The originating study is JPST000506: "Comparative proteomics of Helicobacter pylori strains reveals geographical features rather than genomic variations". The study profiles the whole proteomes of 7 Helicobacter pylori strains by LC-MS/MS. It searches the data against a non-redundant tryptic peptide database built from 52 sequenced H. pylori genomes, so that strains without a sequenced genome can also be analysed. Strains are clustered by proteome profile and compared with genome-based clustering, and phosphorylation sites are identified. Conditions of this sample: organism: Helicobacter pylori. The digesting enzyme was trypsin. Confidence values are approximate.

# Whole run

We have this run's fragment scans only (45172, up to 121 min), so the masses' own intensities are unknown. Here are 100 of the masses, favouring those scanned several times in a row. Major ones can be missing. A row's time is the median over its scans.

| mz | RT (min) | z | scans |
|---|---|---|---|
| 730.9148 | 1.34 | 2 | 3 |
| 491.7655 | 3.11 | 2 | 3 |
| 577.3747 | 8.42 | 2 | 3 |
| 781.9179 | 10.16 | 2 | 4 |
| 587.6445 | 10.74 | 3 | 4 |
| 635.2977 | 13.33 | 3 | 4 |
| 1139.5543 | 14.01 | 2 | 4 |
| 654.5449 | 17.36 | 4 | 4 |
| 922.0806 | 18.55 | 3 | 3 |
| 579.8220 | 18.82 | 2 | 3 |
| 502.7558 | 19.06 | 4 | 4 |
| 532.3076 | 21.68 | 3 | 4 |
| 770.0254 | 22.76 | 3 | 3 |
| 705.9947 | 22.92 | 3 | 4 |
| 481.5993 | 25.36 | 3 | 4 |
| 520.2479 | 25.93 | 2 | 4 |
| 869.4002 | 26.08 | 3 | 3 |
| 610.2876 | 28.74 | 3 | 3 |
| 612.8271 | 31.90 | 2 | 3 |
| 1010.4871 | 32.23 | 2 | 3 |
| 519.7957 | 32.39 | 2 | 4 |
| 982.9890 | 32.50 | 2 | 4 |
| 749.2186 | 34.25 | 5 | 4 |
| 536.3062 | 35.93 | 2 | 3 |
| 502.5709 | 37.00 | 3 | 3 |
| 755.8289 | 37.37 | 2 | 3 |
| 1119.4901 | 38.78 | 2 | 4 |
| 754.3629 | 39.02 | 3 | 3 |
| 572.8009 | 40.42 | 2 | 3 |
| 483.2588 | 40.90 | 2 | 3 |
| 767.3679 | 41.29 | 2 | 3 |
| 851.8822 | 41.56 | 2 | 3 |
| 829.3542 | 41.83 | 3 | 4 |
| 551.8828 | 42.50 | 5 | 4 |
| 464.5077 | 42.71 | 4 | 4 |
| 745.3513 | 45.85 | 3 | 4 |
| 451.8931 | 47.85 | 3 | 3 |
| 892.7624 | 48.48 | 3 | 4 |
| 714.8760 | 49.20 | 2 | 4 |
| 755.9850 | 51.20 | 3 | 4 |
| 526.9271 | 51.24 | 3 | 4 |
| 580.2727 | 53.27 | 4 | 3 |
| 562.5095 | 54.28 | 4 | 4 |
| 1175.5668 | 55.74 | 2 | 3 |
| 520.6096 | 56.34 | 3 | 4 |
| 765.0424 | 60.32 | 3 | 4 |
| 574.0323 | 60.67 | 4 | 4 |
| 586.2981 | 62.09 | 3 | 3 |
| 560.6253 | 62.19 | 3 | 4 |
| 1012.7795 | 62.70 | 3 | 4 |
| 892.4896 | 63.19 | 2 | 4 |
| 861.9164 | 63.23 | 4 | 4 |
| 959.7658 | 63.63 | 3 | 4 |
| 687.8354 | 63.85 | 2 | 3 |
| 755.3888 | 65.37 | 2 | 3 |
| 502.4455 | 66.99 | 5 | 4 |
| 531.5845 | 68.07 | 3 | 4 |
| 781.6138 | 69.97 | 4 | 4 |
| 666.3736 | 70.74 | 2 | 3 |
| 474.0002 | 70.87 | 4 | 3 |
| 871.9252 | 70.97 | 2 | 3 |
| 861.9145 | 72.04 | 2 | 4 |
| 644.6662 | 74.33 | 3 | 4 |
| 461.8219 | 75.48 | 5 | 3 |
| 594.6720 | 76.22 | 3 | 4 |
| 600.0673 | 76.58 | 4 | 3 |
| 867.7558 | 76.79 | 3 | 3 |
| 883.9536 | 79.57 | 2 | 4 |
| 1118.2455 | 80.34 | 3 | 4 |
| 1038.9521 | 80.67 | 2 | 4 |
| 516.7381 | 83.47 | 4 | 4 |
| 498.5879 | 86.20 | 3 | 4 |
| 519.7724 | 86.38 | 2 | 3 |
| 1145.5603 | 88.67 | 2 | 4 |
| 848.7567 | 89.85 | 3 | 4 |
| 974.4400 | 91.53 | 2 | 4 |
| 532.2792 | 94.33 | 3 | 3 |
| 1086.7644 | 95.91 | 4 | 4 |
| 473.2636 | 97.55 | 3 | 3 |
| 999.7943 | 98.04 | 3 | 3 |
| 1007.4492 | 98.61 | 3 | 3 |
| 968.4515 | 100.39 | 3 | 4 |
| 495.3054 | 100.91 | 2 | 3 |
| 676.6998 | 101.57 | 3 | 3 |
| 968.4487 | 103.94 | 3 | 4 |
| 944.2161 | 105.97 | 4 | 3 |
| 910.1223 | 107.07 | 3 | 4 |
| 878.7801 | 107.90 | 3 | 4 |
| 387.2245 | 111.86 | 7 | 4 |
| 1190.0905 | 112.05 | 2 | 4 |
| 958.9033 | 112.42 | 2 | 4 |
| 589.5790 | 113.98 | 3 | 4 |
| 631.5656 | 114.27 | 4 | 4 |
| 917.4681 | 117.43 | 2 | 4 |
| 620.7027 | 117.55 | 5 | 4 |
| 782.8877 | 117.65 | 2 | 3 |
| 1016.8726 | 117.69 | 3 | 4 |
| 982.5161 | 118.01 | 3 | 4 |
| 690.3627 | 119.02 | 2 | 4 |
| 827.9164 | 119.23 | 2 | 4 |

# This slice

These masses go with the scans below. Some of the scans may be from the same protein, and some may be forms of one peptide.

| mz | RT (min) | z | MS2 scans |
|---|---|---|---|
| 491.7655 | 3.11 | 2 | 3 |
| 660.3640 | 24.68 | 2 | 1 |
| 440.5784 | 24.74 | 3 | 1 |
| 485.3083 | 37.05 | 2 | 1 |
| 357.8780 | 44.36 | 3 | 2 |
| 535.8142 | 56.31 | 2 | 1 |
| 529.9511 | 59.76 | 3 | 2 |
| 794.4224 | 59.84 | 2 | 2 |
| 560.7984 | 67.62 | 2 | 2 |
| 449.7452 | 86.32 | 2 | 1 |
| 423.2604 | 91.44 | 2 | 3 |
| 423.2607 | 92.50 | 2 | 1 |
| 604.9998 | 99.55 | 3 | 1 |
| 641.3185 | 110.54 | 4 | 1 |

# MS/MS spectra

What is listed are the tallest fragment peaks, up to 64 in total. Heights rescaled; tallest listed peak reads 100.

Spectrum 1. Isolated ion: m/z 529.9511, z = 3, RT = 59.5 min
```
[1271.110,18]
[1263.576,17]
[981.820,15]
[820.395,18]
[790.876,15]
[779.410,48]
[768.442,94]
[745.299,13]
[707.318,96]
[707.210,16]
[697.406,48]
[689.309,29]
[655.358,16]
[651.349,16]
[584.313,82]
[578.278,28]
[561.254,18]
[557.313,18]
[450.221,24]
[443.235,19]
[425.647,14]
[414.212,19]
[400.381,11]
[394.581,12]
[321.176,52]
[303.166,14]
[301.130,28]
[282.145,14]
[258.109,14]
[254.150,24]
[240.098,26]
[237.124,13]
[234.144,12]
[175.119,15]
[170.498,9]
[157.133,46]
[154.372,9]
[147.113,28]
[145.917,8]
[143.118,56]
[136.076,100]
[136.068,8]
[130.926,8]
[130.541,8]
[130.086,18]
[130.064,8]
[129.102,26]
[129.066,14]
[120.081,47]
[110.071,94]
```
Peak identities: 147.113 y1 +K, 234.144 y2 +S, 321.176 y3 +S, 450.221 y4 +E, 578.278 y5 +Q, 707.318 y6 +E, 820.395 y7 +I, 584.313 b5, 697.406 b6 +I, 768.442 b7 +A, 129.102 y1-H2O, 130.086 y1-NH3, 303.166 y3-H2O, 561.254 y5-NH3, 689.309 y6-H2O, 143.118 a2, 240.098 internal EQ-H2O, 258.109 internal EQ, 301.130 internal YH, 414.212 internal LYH, 110.071 immonium H, 136.076 immonium Y
Peptide call: GLYHLIAIEQESSK [confident]
From: Ketol-acid reductoisomerase (NADP(+)) (ilvC, A0AAE7PIF1)

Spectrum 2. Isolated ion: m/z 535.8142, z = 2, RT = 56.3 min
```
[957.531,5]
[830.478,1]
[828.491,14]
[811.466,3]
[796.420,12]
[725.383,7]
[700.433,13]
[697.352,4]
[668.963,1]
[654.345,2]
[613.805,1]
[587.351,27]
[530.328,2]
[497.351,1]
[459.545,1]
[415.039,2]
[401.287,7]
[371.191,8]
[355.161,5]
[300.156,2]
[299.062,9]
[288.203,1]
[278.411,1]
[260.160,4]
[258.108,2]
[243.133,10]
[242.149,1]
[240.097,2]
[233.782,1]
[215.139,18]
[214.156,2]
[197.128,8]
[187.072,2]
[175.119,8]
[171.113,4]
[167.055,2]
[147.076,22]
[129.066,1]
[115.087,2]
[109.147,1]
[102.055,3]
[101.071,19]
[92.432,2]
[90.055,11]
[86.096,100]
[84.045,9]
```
Peak identities: 175.119 y1 +R, 288.203 y2 +L, 401.287 y3 +I, 530.328 y4 +E, 587.351 y5 +G, 700.433 y6 +I, 828.491 y7 +Q, 957.531 y8 +E, 243.133 b2 +IE, 371.191 b3 +Q, 811.466 y7-NH3, 215.139 a2, 171.113 internal IG, 187.072 internal GE, 214.156 internal QI-CO, 240.097 internal EQ-H2O, 242.149 internal QI, 258.108 internal EQ, 300.156 internal IGE, 84.045 immonium E-H2O, 86.096 immonium L/I, 101.071 immonium Q, 102.055 immonium E
Peptide call: IEQIGEILR [confident]
From: Ketol-acid reductoisomerase (NADP(+)) (ilvC, A0AAE7PIF1)

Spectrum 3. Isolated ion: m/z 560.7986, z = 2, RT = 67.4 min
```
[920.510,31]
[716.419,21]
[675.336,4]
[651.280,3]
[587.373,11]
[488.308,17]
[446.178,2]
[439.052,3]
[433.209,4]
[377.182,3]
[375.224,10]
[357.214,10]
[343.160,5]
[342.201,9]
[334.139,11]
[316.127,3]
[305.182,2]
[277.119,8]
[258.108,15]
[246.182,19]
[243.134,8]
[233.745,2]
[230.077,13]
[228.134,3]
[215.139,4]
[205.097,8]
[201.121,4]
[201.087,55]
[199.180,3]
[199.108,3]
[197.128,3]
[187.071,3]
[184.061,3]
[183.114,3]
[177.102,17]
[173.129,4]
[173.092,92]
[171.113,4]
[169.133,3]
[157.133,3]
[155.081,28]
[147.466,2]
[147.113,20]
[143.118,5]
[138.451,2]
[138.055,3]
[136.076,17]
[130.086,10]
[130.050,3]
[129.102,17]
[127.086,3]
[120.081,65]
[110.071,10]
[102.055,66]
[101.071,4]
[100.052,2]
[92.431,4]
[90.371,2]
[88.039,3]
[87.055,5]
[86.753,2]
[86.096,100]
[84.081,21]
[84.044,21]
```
Peak identities: 147.113 y1 +K, 246.182 y2 +V, 375.224 y3 +E, 488.308 y4 +L, 587.373 y5 +V, 716.419 y6 +E, 920.510 y8 +GF, 201.087 b2 +AE, 258.108 b3 +G, 129.102 y1-H2O, 130.086 y1-NH3, 357.214 y3-H2O, 173.092 a2, 177.102 internal GF-CO, 187.071 internal EG, 205.097 internal GF, 215.139 internal LE-CO, 243.134 internal LE, 277.119 internal FE, 316.127 internal EGF-H2O, 334.139 internal EGF, 342.201 internal EVL, 433.209 internal GFEV, 84.044 immonium E-H2O, 84.081 immonium K-NH3, 86.096 immonium L/I, 102.055 immonium E, 120.081 immonium F
Peptide call: AEGFEVLEVK [confident]
From: Ketol-acid reductoisomerase (NADP(+)) (ilvC, A0AAE7PIF1)

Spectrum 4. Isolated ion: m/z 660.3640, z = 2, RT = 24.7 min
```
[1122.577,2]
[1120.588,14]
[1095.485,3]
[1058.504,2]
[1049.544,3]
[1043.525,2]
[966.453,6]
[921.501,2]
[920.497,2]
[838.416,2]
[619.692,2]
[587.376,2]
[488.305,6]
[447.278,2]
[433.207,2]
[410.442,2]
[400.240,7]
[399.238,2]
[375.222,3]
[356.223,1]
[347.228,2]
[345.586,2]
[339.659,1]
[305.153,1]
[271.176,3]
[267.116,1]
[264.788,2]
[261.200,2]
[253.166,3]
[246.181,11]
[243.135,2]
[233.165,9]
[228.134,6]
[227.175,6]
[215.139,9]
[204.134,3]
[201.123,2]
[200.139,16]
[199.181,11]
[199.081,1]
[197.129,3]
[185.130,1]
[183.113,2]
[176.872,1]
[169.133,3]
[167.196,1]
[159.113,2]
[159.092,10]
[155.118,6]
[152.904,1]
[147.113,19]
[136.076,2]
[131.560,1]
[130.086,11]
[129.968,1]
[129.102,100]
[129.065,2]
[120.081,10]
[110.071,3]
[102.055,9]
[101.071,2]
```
Relative to scan 3, the neutral mass is about 199.13 Da heavier. The peaks in common include that scan's y1, y2, y3, y4 and y5.
Peak identities: 147.113 y1 +K, 246.181 y2 +V, 375.222 y3 +E, 488.305 y4 +L, 587.376 y5 +V, 1049.544 y9, 1120.588 y10 +A, 200.139 b2 +AK, 271.176 b3 +A, 129.102 y1-H2O, 130.086 y1-NH3, 183.113 b2-NH3, 253.166 b3-H2O, 433.207 internal GFEV, 102.055 immonium E, 120.081 immonium F
Peptide call: AKAEGFEVLEVK [confident]
From: Ketol-acid reductoisomerase (NADP(+)) (ilvC, A0AAE7PIF1)

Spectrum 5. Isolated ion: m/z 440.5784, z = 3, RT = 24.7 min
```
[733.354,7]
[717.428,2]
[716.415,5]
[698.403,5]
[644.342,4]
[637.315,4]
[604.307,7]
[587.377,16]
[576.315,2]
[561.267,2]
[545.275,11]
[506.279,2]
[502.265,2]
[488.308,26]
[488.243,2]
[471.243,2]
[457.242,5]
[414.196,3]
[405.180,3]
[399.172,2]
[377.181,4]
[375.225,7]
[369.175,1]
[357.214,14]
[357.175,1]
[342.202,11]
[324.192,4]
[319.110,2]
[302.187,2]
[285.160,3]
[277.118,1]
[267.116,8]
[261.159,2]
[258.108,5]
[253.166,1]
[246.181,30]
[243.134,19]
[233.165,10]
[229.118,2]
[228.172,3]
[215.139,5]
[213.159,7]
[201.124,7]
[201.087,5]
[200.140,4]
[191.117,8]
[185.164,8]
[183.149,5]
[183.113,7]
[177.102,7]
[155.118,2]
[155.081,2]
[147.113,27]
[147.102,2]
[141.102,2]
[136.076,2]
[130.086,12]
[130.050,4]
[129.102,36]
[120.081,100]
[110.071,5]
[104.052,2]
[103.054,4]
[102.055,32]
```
Same neutral mass as scan 4, in a different charge state and at about the same time. Shared peaks include that scan's b2, y1, y2, y3, y4 and y5.
Peak identities: 147.113 y1 +K, 246.181 y2 +V, 375.225 y3 +E, 488.308 y4 +L, 587.377 y5 +V, 716.415 y6 +E, 200.140 b2 +AK, 457.242 b5 +AEG, 604.307 b6 +F, 733.354 b7 +E, 129.102 y1-H2O, 130.086 y1-NH3, 228.172 y2-H2O, 357.214 y3-H2O, 698.403 y6-H2O, 183.113 b2-NH3, 253.166 b3-H2O, 576.315 a6, 185.164 internal VL-CO, 201.087 internal AE, 201.124 internal EV-CO, 213.159 internal VL, 215.139 internal LE-CO, 229.118 internal EV, 243.134 internal LE, 258.108 internal AEG, 277.118 internal FE, 324.192 internal EVL-H2O, 342.202 internal EVL, 405.180 internal AEGF, 471.243 internal EVLE, 102.055 immonium E, 120.081 immonium F
Peptide call: AKAEGFEVLEVK [confident]
From: Ketol-acid reductoisomerase (NADP(+)) (ilvC, A0AAE7PIF1)

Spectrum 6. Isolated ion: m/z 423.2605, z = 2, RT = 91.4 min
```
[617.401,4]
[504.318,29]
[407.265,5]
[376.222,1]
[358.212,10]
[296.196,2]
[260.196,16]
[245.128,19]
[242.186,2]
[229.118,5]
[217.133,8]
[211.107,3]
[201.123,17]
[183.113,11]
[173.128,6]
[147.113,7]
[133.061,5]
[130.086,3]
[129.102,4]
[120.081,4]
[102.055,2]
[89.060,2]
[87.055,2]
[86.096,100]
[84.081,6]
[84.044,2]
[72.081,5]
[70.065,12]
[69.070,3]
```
Peak identities: 147.113 y1 +K, 260.196 y2 +L, 407.265 y3 +F, 504.318 y4 +P, 617.401 y5 +I, 229.118 b2 +EV, 129.102 y1-H2O, 130.086 y1-NH3, 242.186 y2-H2O, 211.107 b2-H2O, 102.055 a1, 201.123 a2, 217.133 internal PF-CO, 245.128 internal PF, 358.212 internal IPF, 70.065 immonium P, 72.081 immonium V, 84.044 immonium E-H2O, 84.081 immonium K-NH3, 86.096 immonium L/I, 120.081 immonium F
Peptide call: EVIPFLK [fairly confident]
From: Ketol-acid reductoisomerase (NADP(+)) (ilvC, A0AAE7PIF1)

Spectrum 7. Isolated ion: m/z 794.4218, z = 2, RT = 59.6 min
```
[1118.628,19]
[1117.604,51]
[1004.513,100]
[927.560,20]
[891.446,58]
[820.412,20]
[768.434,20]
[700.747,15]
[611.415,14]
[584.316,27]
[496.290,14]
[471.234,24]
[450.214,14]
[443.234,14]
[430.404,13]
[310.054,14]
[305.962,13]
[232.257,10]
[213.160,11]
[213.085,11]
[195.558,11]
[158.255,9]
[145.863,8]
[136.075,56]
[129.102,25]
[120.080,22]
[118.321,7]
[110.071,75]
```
The same neutral mass as scan 1, at another charge and at about the same time. Shared peaks include scan 1's b5, b7, y4 and y7.
Peak identities: 450.214 y4, 820.412 y7 +IEQ, 891.446 y8 +A, 1004.513 y9 +I, 1117.604 y10 +L, 471.234 b4, 584.316 b5 +L, 768.434 b7 +IA, 129.102 y1-H2O, 443.234 a4, 110.071 immonium H, 136.075 immonium Y
Peptide call: GLYHLIAIEQESSK [fairly confident]
From: Ketol-acid reductoisomerase (NADP(+)) (ilvC, A0AAE7PIF1)

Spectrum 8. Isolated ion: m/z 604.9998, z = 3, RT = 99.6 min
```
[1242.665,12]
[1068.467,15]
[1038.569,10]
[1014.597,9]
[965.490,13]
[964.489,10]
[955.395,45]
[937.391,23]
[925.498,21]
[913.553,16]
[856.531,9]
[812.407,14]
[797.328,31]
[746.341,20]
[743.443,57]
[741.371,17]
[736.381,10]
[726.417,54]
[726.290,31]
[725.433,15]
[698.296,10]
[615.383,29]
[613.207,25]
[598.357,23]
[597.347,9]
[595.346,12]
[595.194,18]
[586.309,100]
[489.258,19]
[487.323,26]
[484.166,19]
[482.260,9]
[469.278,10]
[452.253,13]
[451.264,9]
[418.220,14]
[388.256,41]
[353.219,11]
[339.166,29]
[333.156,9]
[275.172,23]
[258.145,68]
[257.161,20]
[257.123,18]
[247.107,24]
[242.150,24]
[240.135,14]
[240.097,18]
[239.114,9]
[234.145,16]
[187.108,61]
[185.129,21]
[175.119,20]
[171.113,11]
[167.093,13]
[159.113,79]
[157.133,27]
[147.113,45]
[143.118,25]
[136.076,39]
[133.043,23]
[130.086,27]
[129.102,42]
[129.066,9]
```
Peak identities: 147.113 y1 +K, 741.371 y6, 812.407 y7 +A, 925.498 y8 +L, 1038.569 y9 +I, 1242.665 y11 +GF, 187.108 b2 +SV, 258.145 b3 +A, 129.102 y1-H2O, 130.086 y1-NH3, 240.135 b3-H2O, 353.219 b4-H2O, 159.113 a2, 257.123 internal AQG, 333.156 internal QGF, 133.043 immonium C(cam)
Peptide call: SVALAQGFILAHPSC[+57.0215]LK isolated at M+1 [confident]
From: Recombination protein RecO (C2R72_02560, A0A2T6VQC0)

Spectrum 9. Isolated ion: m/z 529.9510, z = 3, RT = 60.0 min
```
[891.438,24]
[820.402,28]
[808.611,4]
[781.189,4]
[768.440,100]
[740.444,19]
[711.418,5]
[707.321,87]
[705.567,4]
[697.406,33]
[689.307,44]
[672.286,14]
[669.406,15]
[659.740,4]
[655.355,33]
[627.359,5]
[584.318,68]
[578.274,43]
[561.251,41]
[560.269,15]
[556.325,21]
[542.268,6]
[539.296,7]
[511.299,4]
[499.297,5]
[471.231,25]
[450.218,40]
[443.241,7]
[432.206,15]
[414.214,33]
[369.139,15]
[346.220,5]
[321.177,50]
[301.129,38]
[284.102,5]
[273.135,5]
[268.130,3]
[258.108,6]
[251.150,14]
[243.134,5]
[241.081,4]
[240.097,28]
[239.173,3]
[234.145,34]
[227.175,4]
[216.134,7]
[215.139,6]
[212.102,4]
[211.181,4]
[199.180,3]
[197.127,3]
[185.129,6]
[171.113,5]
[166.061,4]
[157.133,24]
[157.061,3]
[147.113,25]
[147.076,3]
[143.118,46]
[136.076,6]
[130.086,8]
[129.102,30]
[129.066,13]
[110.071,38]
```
Same precursor as scan 1. The peaks in common include that scan's b7, y1, y2, y3, y4, y5, y6 and y7.
Peak identities: 147.113 y1 +K, 234.145 y2 +S, 321.177 y3 +S, 450.218 y4 +E, 578.274 y5 +Q, 707.321 y6 +E, 820.402 y7 +I, 891.438 y8 +A, 171.113 b2 +GL, 471.231 b4 +YH, 584.318 b5 +L, 697.406 b6 +I, 768.440 b7 +A, 129.102 y1-H2O, 130.086 y1-NH3, 216.134 y2-H2O, 432.206 y4-H2O, 560.269 y5-H2O, 561.251 y5-NH3, 689.307 y6-H2O, 143.118 a2, 443.241 a4, 556.325 a5, 669.406 a6, 740.444 a7, 157.133 internal IA-CO, 185.129 internal IA, 199.180 internal LI-CO, 215.139 internal IE-CO, 227.175 internal LI, 240.097 internal EQ-H2O, 243.134 internal IE, 251.150 internal HL, 258.108 internal EQ, 273.135 internal YH-CO, 301.129 internal YH, 414.214 internal LYH, 110.071 immonium H, 136.076 immonium Y
Peptide call: GLYHLIAIEQESSK [confident]
From: Ketol-acid reductoisomerase (NADP(+)) (ilvC, A0AAE7PIF1)

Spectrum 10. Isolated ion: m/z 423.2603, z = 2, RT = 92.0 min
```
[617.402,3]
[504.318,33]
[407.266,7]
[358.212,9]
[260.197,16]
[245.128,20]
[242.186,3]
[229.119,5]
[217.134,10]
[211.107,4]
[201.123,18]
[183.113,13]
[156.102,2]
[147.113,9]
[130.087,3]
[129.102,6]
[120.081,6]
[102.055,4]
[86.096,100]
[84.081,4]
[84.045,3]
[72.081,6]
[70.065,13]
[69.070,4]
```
Same precursor as scan 6. The peaks in common include scan 6's b2, y1, y2, y3, y4 and y5.
Peak identities: 147.113 y1 +K, 260.197 y2 +L, 407.266 y3 +F, 504.318 y4 +P, 617.402 y5 +I, 229.119 b2 +EV, 129.102 y1-H2O, 130.087 y1-NH3, 242.186 y2-H2O, 211.107 b2-H2O, 102.055 a1, 201.123 a2, 217.134 internal PF-CO, 245.128 internal PF, 358.212 internal IPF, 70.065 immonium P, 72.081 immonium V, 84.045 immonium E-H2O, 84.081 immonium K-NH3, 86.096 immonium L/I, 120.081 immonium F
Peptide call: EVIPFLK [fairly confident]
From: Ketol-acid reductoisomerase (NADP(+)) (ilvC, A0AAE7PIF1)

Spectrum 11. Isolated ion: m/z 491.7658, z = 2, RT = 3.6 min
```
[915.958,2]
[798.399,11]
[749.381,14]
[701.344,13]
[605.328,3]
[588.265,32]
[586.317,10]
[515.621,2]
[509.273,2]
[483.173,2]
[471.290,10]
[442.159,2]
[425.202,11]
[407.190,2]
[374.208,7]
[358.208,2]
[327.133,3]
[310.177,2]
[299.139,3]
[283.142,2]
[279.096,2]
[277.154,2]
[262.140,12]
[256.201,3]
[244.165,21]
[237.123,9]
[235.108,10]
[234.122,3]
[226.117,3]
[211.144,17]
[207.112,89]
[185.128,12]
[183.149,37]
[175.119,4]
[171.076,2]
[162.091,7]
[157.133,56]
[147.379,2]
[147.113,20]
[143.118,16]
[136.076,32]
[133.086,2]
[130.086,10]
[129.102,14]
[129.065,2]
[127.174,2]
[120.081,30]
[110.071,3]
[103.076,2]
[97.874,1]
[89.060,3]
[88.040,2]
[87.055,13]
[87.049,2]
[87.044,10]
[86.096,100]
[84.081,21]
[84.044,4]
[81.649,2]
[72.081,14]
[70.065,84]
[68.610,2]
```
Peak identities: 147.113 y1 +K, 262.140 y2 +D, 425.202 y3 +Y, 588.265 y4 +Y, 701.344 y5 +I, 798.399 y6 +P, 185.128 b2 +AL, 129.102 y1-H2O, 130.086 y1-NH3, 407.190 y3-H2O, 157.133 a2, 183.149 internal LP-CO, 211.144 internal LP, 277.154 internal IY, 279.096 internal YD, 299.139 internal YY-CO, 327.133 internal YY, 374.208 internal PIY, 442.159 internal YYD, 70.065 immonium P, 84.081 immonium K-NH3, 86.096 immonium L/I, 88.040 immonium D, 136.076 immonium Y
Peptide call: ALPIYYDK [confident]
From: a variant or close relative of Ketol-acid reductoisomerase (NADP(+)) (ilvC, A0AAE7PIF1)

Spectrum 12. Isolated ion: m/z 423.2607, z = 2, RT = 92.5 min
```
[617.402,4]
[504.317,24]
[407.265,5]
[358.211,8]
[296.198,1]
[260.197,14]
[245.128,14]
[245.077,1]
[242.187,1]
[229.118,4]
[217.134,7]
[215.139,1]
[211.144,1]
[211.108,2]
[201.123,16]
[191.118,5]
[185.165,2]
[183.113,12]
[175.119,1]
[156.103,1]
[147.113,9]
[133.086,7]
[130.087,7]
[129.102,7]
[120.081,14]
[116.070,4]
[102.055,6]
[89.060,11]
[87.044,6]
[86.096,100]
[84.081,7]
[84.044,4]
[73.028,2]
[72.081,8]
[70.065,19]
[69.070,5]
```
Same precursor as scan 6. The peaks in common include that scan's b2, y1, y2, y3, y4 and y5.
Peak identities: 147.113 y1 +K, 260.197 y2 +L, 407.265 y3 +F, 504.317 y4 +P, 617.402 y5 +I, 229.118 b2 +EV, 129.102 y1-H2O, 130.087 y1-NH3, 242.187 y2-H2O, 211.108 b2-H2O, 102.055 a1, 201.123 a2, 211.144 internal IP, 217.134 internal PF-CO, 245.128 internal PF, 358.211 internal IPF, 70.065 immonium P, 72.081 immonium V, 84.044 immonium E-H2O, 84.081 immonium K-NH3, 86.096 immonium L/I, 120.081 immonium F
Peptide call: EVIPFLK [fairly confident]
From: Ketol-acid reductoisomerase (NADP(+)) (ilvC, A0AAE7PIF1)

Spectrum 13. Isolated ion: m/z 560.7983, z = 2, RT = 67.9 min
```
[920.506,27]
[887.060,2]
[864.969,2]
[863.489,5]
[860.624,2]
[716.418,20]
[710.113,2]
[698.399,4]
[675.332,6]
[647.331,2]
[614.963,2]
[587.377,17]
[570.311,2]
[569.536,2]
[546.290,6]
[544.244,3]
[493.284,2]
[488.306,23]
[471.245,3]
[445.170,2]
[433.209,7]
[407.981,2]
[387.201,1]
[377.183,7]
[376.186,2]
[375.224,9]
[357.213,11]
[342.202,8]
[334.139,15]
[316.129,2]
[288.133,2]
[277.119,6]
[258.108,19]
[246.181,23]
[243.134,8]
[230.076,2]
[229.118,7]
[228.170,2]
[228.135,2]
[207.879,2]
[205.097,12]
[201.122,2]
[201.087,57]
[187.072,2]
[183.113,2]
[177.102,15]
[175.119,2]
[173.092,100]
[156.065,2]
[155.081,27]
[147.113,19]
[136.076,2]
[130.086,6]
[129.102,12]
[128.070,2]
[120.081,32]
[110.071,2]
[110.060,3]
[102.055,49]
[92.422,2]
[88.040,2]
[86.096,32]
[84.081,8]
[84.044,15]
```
Same precursor as scan 3. Recurring here: that scan's b3, y1, y2, y3, y4, y5, y6 and y8.
Peak identities: 147.113 y1 +K, 246.181 y2 +V, 375.224 y3 +E, 488.306 y4 +L, 587.377 y5 +V, 716.418 y6 +E, 863.489 y7 +F, 920.506 y8 +G, 201.087 b2 +AE, 258.108 b3 +G, 129.102 y1-H2O, 130.086 y1-NH3, 228.170 y2-H2O, 357.213 y3-H2O, 173.092 a2, 177.102 internal GF-CO, 187.072 internal EG, 201.122 internal EV-CO, 205.097 internal GF, 229.118 internal EV, 243.134 internal LE, 277.119 internal FE, 316.129 internal EGF-H2O, 334.139 internal EGF, 342.202 internal EVL, 376.186 internal FEV, 433.209 internal GFEV, 471.245 internal EVLE, 84.044 immonium E-H2O, 84.081 immonium K-NH3, 86.096 immonium L/I, 102.055 immonium E, 120.081 immonium F
Peptide call: AEGFEVLEVK [confident]
From: Ketol-acid reductoisomerase (NADP(+)) (ilvC, A0AAE7PIF1)

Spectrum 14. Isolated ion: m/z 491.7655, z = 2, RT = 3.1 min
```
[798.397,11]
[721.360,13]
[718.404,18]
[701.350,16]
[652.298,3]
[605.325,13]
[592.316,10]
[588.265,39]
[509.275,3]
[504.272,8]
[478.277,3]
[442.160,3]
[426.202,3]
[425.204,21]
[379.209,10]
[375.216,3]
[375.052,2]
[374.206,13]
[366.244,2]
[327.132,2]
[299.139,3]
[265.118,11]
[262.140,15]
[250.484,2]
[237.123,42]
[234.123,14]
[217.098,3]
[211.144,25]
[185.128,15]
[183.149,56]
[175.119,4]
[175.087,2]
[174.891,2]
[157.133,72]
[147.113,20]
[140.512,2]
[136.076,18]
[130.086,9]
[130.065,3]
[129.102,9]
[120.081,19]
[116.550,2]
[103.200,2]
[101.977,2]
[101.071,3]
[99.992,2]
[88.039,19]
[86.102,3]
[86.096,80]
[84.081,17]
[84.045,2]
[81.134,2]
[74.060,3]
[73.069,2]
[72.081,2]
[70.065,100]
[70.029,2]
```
Same precursor as scan 11. Recurring here: scan 11's b2, y1, y2, y3, y4, y5 and y6.
Peak identities: 147.113 y1 +K, 262.140 y2 +D, 425.204 y3 +Y, 588.265 y4 +Y, 701.350 y5 +I, 798.397 y6 +P, 185.128 b2 +AL, 129.102 y1-H2O, 130.086 y1-NH3, 157.133 a2, 183.149 internal LP-CO, 211.144 internal LP, 299.139 internal YY-CO, 327.132 internal YY, 374.206 internal PIY, 442.160 internal YYD, 652.298 internal PIYYD, 70.065 immonium P, 84.081 immonium K-NH3, 86.096 immonium L/I, 88.039 immonium D, 136.076 immonium Y
Peptide call: ALPIYYDK [confident]
From: a variant or close relative of Ketol-acid reductoisomerase (NADP(+)) (ilvC, A0AAE7PIF1)

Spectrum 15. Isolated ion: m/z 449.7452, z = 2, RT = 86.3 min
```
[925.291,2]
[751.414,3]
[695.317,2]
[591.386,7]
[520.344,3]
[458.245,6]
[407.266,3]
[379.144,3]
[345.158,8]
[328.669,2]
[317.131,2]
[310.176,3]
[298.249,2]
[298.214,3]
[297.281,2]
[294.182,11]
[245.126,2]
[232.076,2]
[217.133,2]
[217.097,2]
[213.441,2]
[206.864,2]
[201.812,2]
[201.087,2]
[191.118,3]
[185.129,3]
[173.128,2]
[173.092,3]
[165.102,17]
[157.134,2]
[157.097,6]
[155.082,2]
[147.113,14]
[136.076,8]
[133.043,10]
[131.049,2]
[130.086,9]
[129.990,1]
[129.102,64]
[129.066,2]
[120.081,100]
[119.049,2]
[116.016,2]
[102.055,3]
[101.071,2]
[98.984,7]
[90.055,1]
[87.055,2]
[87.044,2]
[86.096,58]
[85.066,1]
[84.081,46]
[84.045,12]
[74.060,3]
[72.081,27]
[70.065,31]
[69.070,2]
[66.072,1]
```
Peak identities: 147.113 y1 +K, 294.182 y2 +F, 407.266 y3 +L, 591.386 y5 +AL, 751.414 y6 +C[+57.0215], 379.144 b3 +FC[+57.0215]A, 129.102 y1-H2O, 130.086 y1-NH3, 298.214 internal ALL, 345.158 internal C[+57.0215]AL, 458.245 internal C[+57.0215]ALL, 84.081 immonium K-NH3, 86.096 immonium L/I, 120.081 immonium F, 133.043 immonium C(cam)
Peptide call: FC[+57.0215]ALLFK [fairly confident]
From: Recombination protein RecO (C2R72_02560, A0A2T6VQC0)

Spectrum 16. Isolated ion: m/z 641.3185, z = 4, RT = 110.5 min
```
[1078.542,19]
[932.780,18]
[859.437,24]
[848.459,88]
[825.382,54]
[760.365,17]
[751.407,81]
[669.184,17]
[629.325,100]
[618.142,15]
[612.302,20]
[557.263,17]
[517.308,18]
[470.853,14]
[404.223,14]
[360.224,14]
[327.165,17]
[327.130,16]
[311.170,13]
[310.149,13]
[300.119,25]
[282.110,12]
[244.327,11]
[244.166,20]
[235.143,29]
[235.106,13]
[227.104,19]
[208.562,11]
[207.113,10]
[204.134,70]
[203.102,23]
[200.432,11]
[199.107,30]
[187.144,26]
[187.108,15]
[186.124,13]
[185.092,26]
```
Peak identities: none made
Peptide call: unknown

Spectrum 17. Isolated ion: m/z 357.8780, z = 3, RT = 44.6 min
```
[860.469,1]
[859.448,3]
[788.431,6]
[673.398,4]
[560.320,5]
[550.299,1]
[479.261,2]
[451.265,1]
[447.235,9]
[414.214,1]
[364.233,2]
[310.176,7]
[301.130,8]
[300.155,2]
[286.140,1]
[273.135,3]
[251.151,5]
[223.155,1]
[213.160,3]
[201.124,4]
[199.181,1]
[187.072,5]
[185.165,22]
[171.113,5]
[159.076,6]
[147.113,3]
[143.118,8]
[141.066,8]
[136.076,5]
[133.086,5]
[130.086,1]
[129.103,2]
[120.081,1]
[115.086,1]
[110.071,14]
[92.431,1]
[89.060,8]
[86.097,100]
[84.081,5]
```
Peak identities: 147.113 y1 +K, 310.176 y2 +Y, 447.235 y3 +H, 560.320 y4 +L, 673.398 y5 +L, 788.431 y6 +D, 213.160 b2 +LV, 129.103 y1-H2O, 130.086 y1-NH3, 185.165 a2, 143.118 internal VA-CO, 159.076 internal AD-CO, 171.113 internal VA, 187.072 internal AD, 223.155 internal LH-CO, 251.151 internal LH, 273.135 internal HY-CO, 286.140 internal VAD, 300.155 internal ADL, 301.130 internal HY, 364.233 internal LLH, 414.214 internal LHY, 479.261 internal DLLH, 84.081 immonium K-NH3, 86.097 immonium L/I, 110.071 immonium H, 136.076 immonium Y
Peptide call: LVADLLHYK [confident]
From: Ketol-acid reductoisomerase (NADP(+)) (ilvC, A0AAE7PIF1)

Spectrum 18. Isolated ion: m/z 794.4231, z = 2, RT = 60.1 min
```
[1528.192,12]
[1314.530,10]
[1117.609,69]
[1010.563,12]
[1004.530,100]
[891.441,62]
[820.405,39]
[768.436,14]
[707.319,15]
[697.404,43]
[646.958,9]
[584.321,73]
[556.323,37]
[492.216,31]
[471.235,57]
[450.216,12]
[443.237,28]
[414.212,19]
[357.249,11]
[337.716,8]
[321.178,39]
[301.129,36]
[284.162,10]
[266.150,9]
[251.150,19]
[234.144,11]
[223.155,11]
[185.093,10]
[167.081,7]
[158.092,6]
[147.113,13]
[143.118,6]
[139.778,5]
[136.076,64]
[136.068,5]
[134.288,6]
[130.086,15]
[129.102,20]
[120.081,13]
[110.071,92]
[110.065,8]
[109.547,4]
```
The same neutral mass as scan 1, at another charge. Recurring here: scan 1's b6, b7, y1, y2, y3, y4, y6 and y7.
Peak identities: 147.113 y1 +K, 234.144 y2 +S, 321.178 y3 +S, 450.216 y4 +E, 707.319 y6 +EQ, 820.405 y7 +I, 891.441 y8 +A, 1004.530 y9 +I, 1117.609 y10 +L, 471.235 b4, 584.321 b5 +L, 697.404 b6 +I, 768.436 b7 +A, 1010.563 b9 +IE, 129.102 y1-H2O, 130.086 y1-NH3, 143.118 a2, 443.237 a4, 556.323 a5, 223.155 internal HL-CO, 251.150 internal HL, 301.129 internal YH, 414.212 internal LYH, 110.071 immonium H, 136.076 immonium Y
Peptide call: GLYHLIAIEQESSK [confident]
From: Ketol-acid reductoisomerase (NADP(+)) (ilvC, A0AAE7PIF1)

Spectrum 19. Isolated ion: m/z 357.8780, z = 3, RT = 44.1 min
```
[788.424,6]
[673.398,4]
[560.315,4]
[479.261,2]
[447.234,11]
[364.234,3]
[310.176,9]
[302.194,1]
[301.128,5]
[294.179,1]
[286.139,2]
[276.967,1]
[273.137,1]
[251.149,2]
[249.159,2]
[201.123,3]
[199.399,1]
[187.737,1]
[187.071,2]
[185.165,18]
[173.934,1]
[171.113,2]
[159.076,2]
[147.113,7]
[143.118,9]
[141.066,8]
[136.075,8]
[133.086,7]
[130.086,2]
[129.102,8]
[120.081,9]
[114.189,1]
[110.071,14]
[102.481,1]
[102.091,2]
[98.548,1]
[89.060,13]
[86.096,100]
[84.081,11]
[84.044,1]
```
The same precursor as scan 17. Shared peaks include that scan's y1, y2, y3, y4, y5 and y6.
Peak identities: 147.113 y1 +K, 310.176 y2 +Y, 447.234 y3 +H, 560.315 y4 +L, 673.398 y5 +L, 788.424 y6 +D, 129.102 y1-H2O, 130.086 y1-NH3, 185.165 a2, 143.118 internal VA-CO, 159.076 internal AD-CO, 171.113 internal VA, 187.071 internal AD, 251.149 internal LH, 286.139 internal VAD, 301.128 internal HY, 364.234 internal LLH, 479.261 internal DLLH, 84.081 immonium K-NH3, 86.096 immonium L/I, 110.071 immonium H, 136.075 immonium Y
Peptide call: LVADLLHYK [confident]
From: Ketol-acid reductoisomerase (NADP(+)) (ilvC, A0AAE7PIF1)

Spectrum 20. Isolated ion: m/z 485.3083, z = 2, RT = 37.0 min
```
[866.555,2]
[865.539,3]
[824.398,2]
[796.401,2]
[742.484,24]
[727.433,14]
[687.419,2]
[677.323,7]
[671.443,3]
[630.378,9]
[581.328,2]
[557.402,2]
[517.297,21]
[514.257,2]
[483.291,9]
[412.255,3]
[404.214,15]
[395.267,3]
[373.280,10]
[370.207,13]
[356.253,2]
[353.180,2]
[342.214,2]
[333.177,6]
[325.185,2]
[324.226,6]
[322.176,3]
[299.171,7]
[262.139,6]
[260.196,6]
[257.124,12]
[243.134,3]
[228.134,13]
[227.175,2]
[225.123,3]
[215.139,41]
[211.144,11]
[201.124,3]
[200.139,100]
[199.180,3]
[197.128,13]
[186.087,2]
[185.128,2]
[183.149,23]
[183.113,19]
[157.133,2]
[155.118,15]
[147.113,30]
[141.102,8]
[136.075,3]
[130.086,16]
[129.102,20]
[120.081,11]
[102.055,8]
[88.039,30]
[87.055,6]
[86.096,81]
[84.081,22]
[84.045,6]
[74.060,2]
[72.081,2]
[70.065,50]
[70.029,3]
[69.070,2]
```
Peak identities: 147.113 y1 +K, 260.196 y2 +I, 373.280 y3 +L, 557.402 y5 +AI, 671.443 y6 +N, 742.484 y7 +A, 228.134 b2 +NI, 299.171 b3 +A, 129.102 y1-H2O, 130.086 y1-NH3, 356.253 y3-NH3, 87.055 a1, 200.139 a2, 257.124 internal ANA, 370.207 internal IANA, 412.255 internal NAIL, 84.081 immonium K-NH3, 86.096 immonium L/I
Peptide call: NIANAILIK [leaning]
Further peaks fit a co-eluting peptide: ELPLLAADK, 2+, precursor 485.28. Ions: 243.134 b2, 262.139 y2, 333.177 y3, 404.214 y4, 517.297 y5, 630.378 y6, 727.433 y7

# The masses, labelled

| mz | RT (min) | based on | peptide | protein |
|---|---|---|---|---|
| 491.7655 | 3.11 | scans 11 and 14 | ALPIYYDK | a variant or close relative of ilvC |
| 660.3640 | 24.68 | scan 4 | AKAEGFEVLEVK | ilvC |
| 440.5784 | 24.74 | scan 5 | AKAEGFEVLEVK | ilvC |
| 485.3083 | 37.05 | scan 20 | NIANAILIK (uncertain) | - |
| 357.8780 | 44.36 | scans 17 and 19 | LVADLLHYK | ilvC |
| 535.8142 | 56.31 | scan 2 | IEQIGEILR | ilvC |
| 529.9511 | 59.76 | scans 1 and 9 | GLYHLIAIEQESSK | ilvC |
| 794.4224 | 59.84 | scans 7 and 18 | GLYHLIAIEQESSK | ilvC |
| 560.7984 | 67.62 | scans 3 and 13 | AEGFEVLEVK | ilvC |
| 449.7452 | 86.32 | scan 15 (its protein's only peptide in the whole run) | FC[+57.0215]ALLFK | Recombination protein RecO (A0A2T6VQC0) (rests on one peptide) |
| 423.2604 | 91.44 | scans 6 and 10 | EVIPFLK | ilvC |
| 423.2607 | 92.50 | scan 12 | EVIPFLK | ilvC |
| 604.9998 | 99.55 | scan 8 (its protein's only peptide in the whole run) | SVALAQGFILAHPSC[+57.0215]LK isolated at M+1 | Recombination protein RecO (A0A2T6VQC0) (rests on one peptide) |
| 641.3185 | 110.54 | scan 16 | unlabelled | - |

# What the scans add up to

- Scans 1, 2, 3, 4, 5, 6, 7, 9, 10, 11, 12, 13, 14, 17, 18 and 19: 7 peptides of Ketol-acid reductoisomerase (NADP(+)) (ilvC, A0AAE7PIF1) or of its close relatives.
- Scans 8 and 15: 2 peptides of Recombination protein RecO (C2R72_02560, A0A2T6VQC0). These scans cover residues 84-90 and 152-168 of its 205 residues.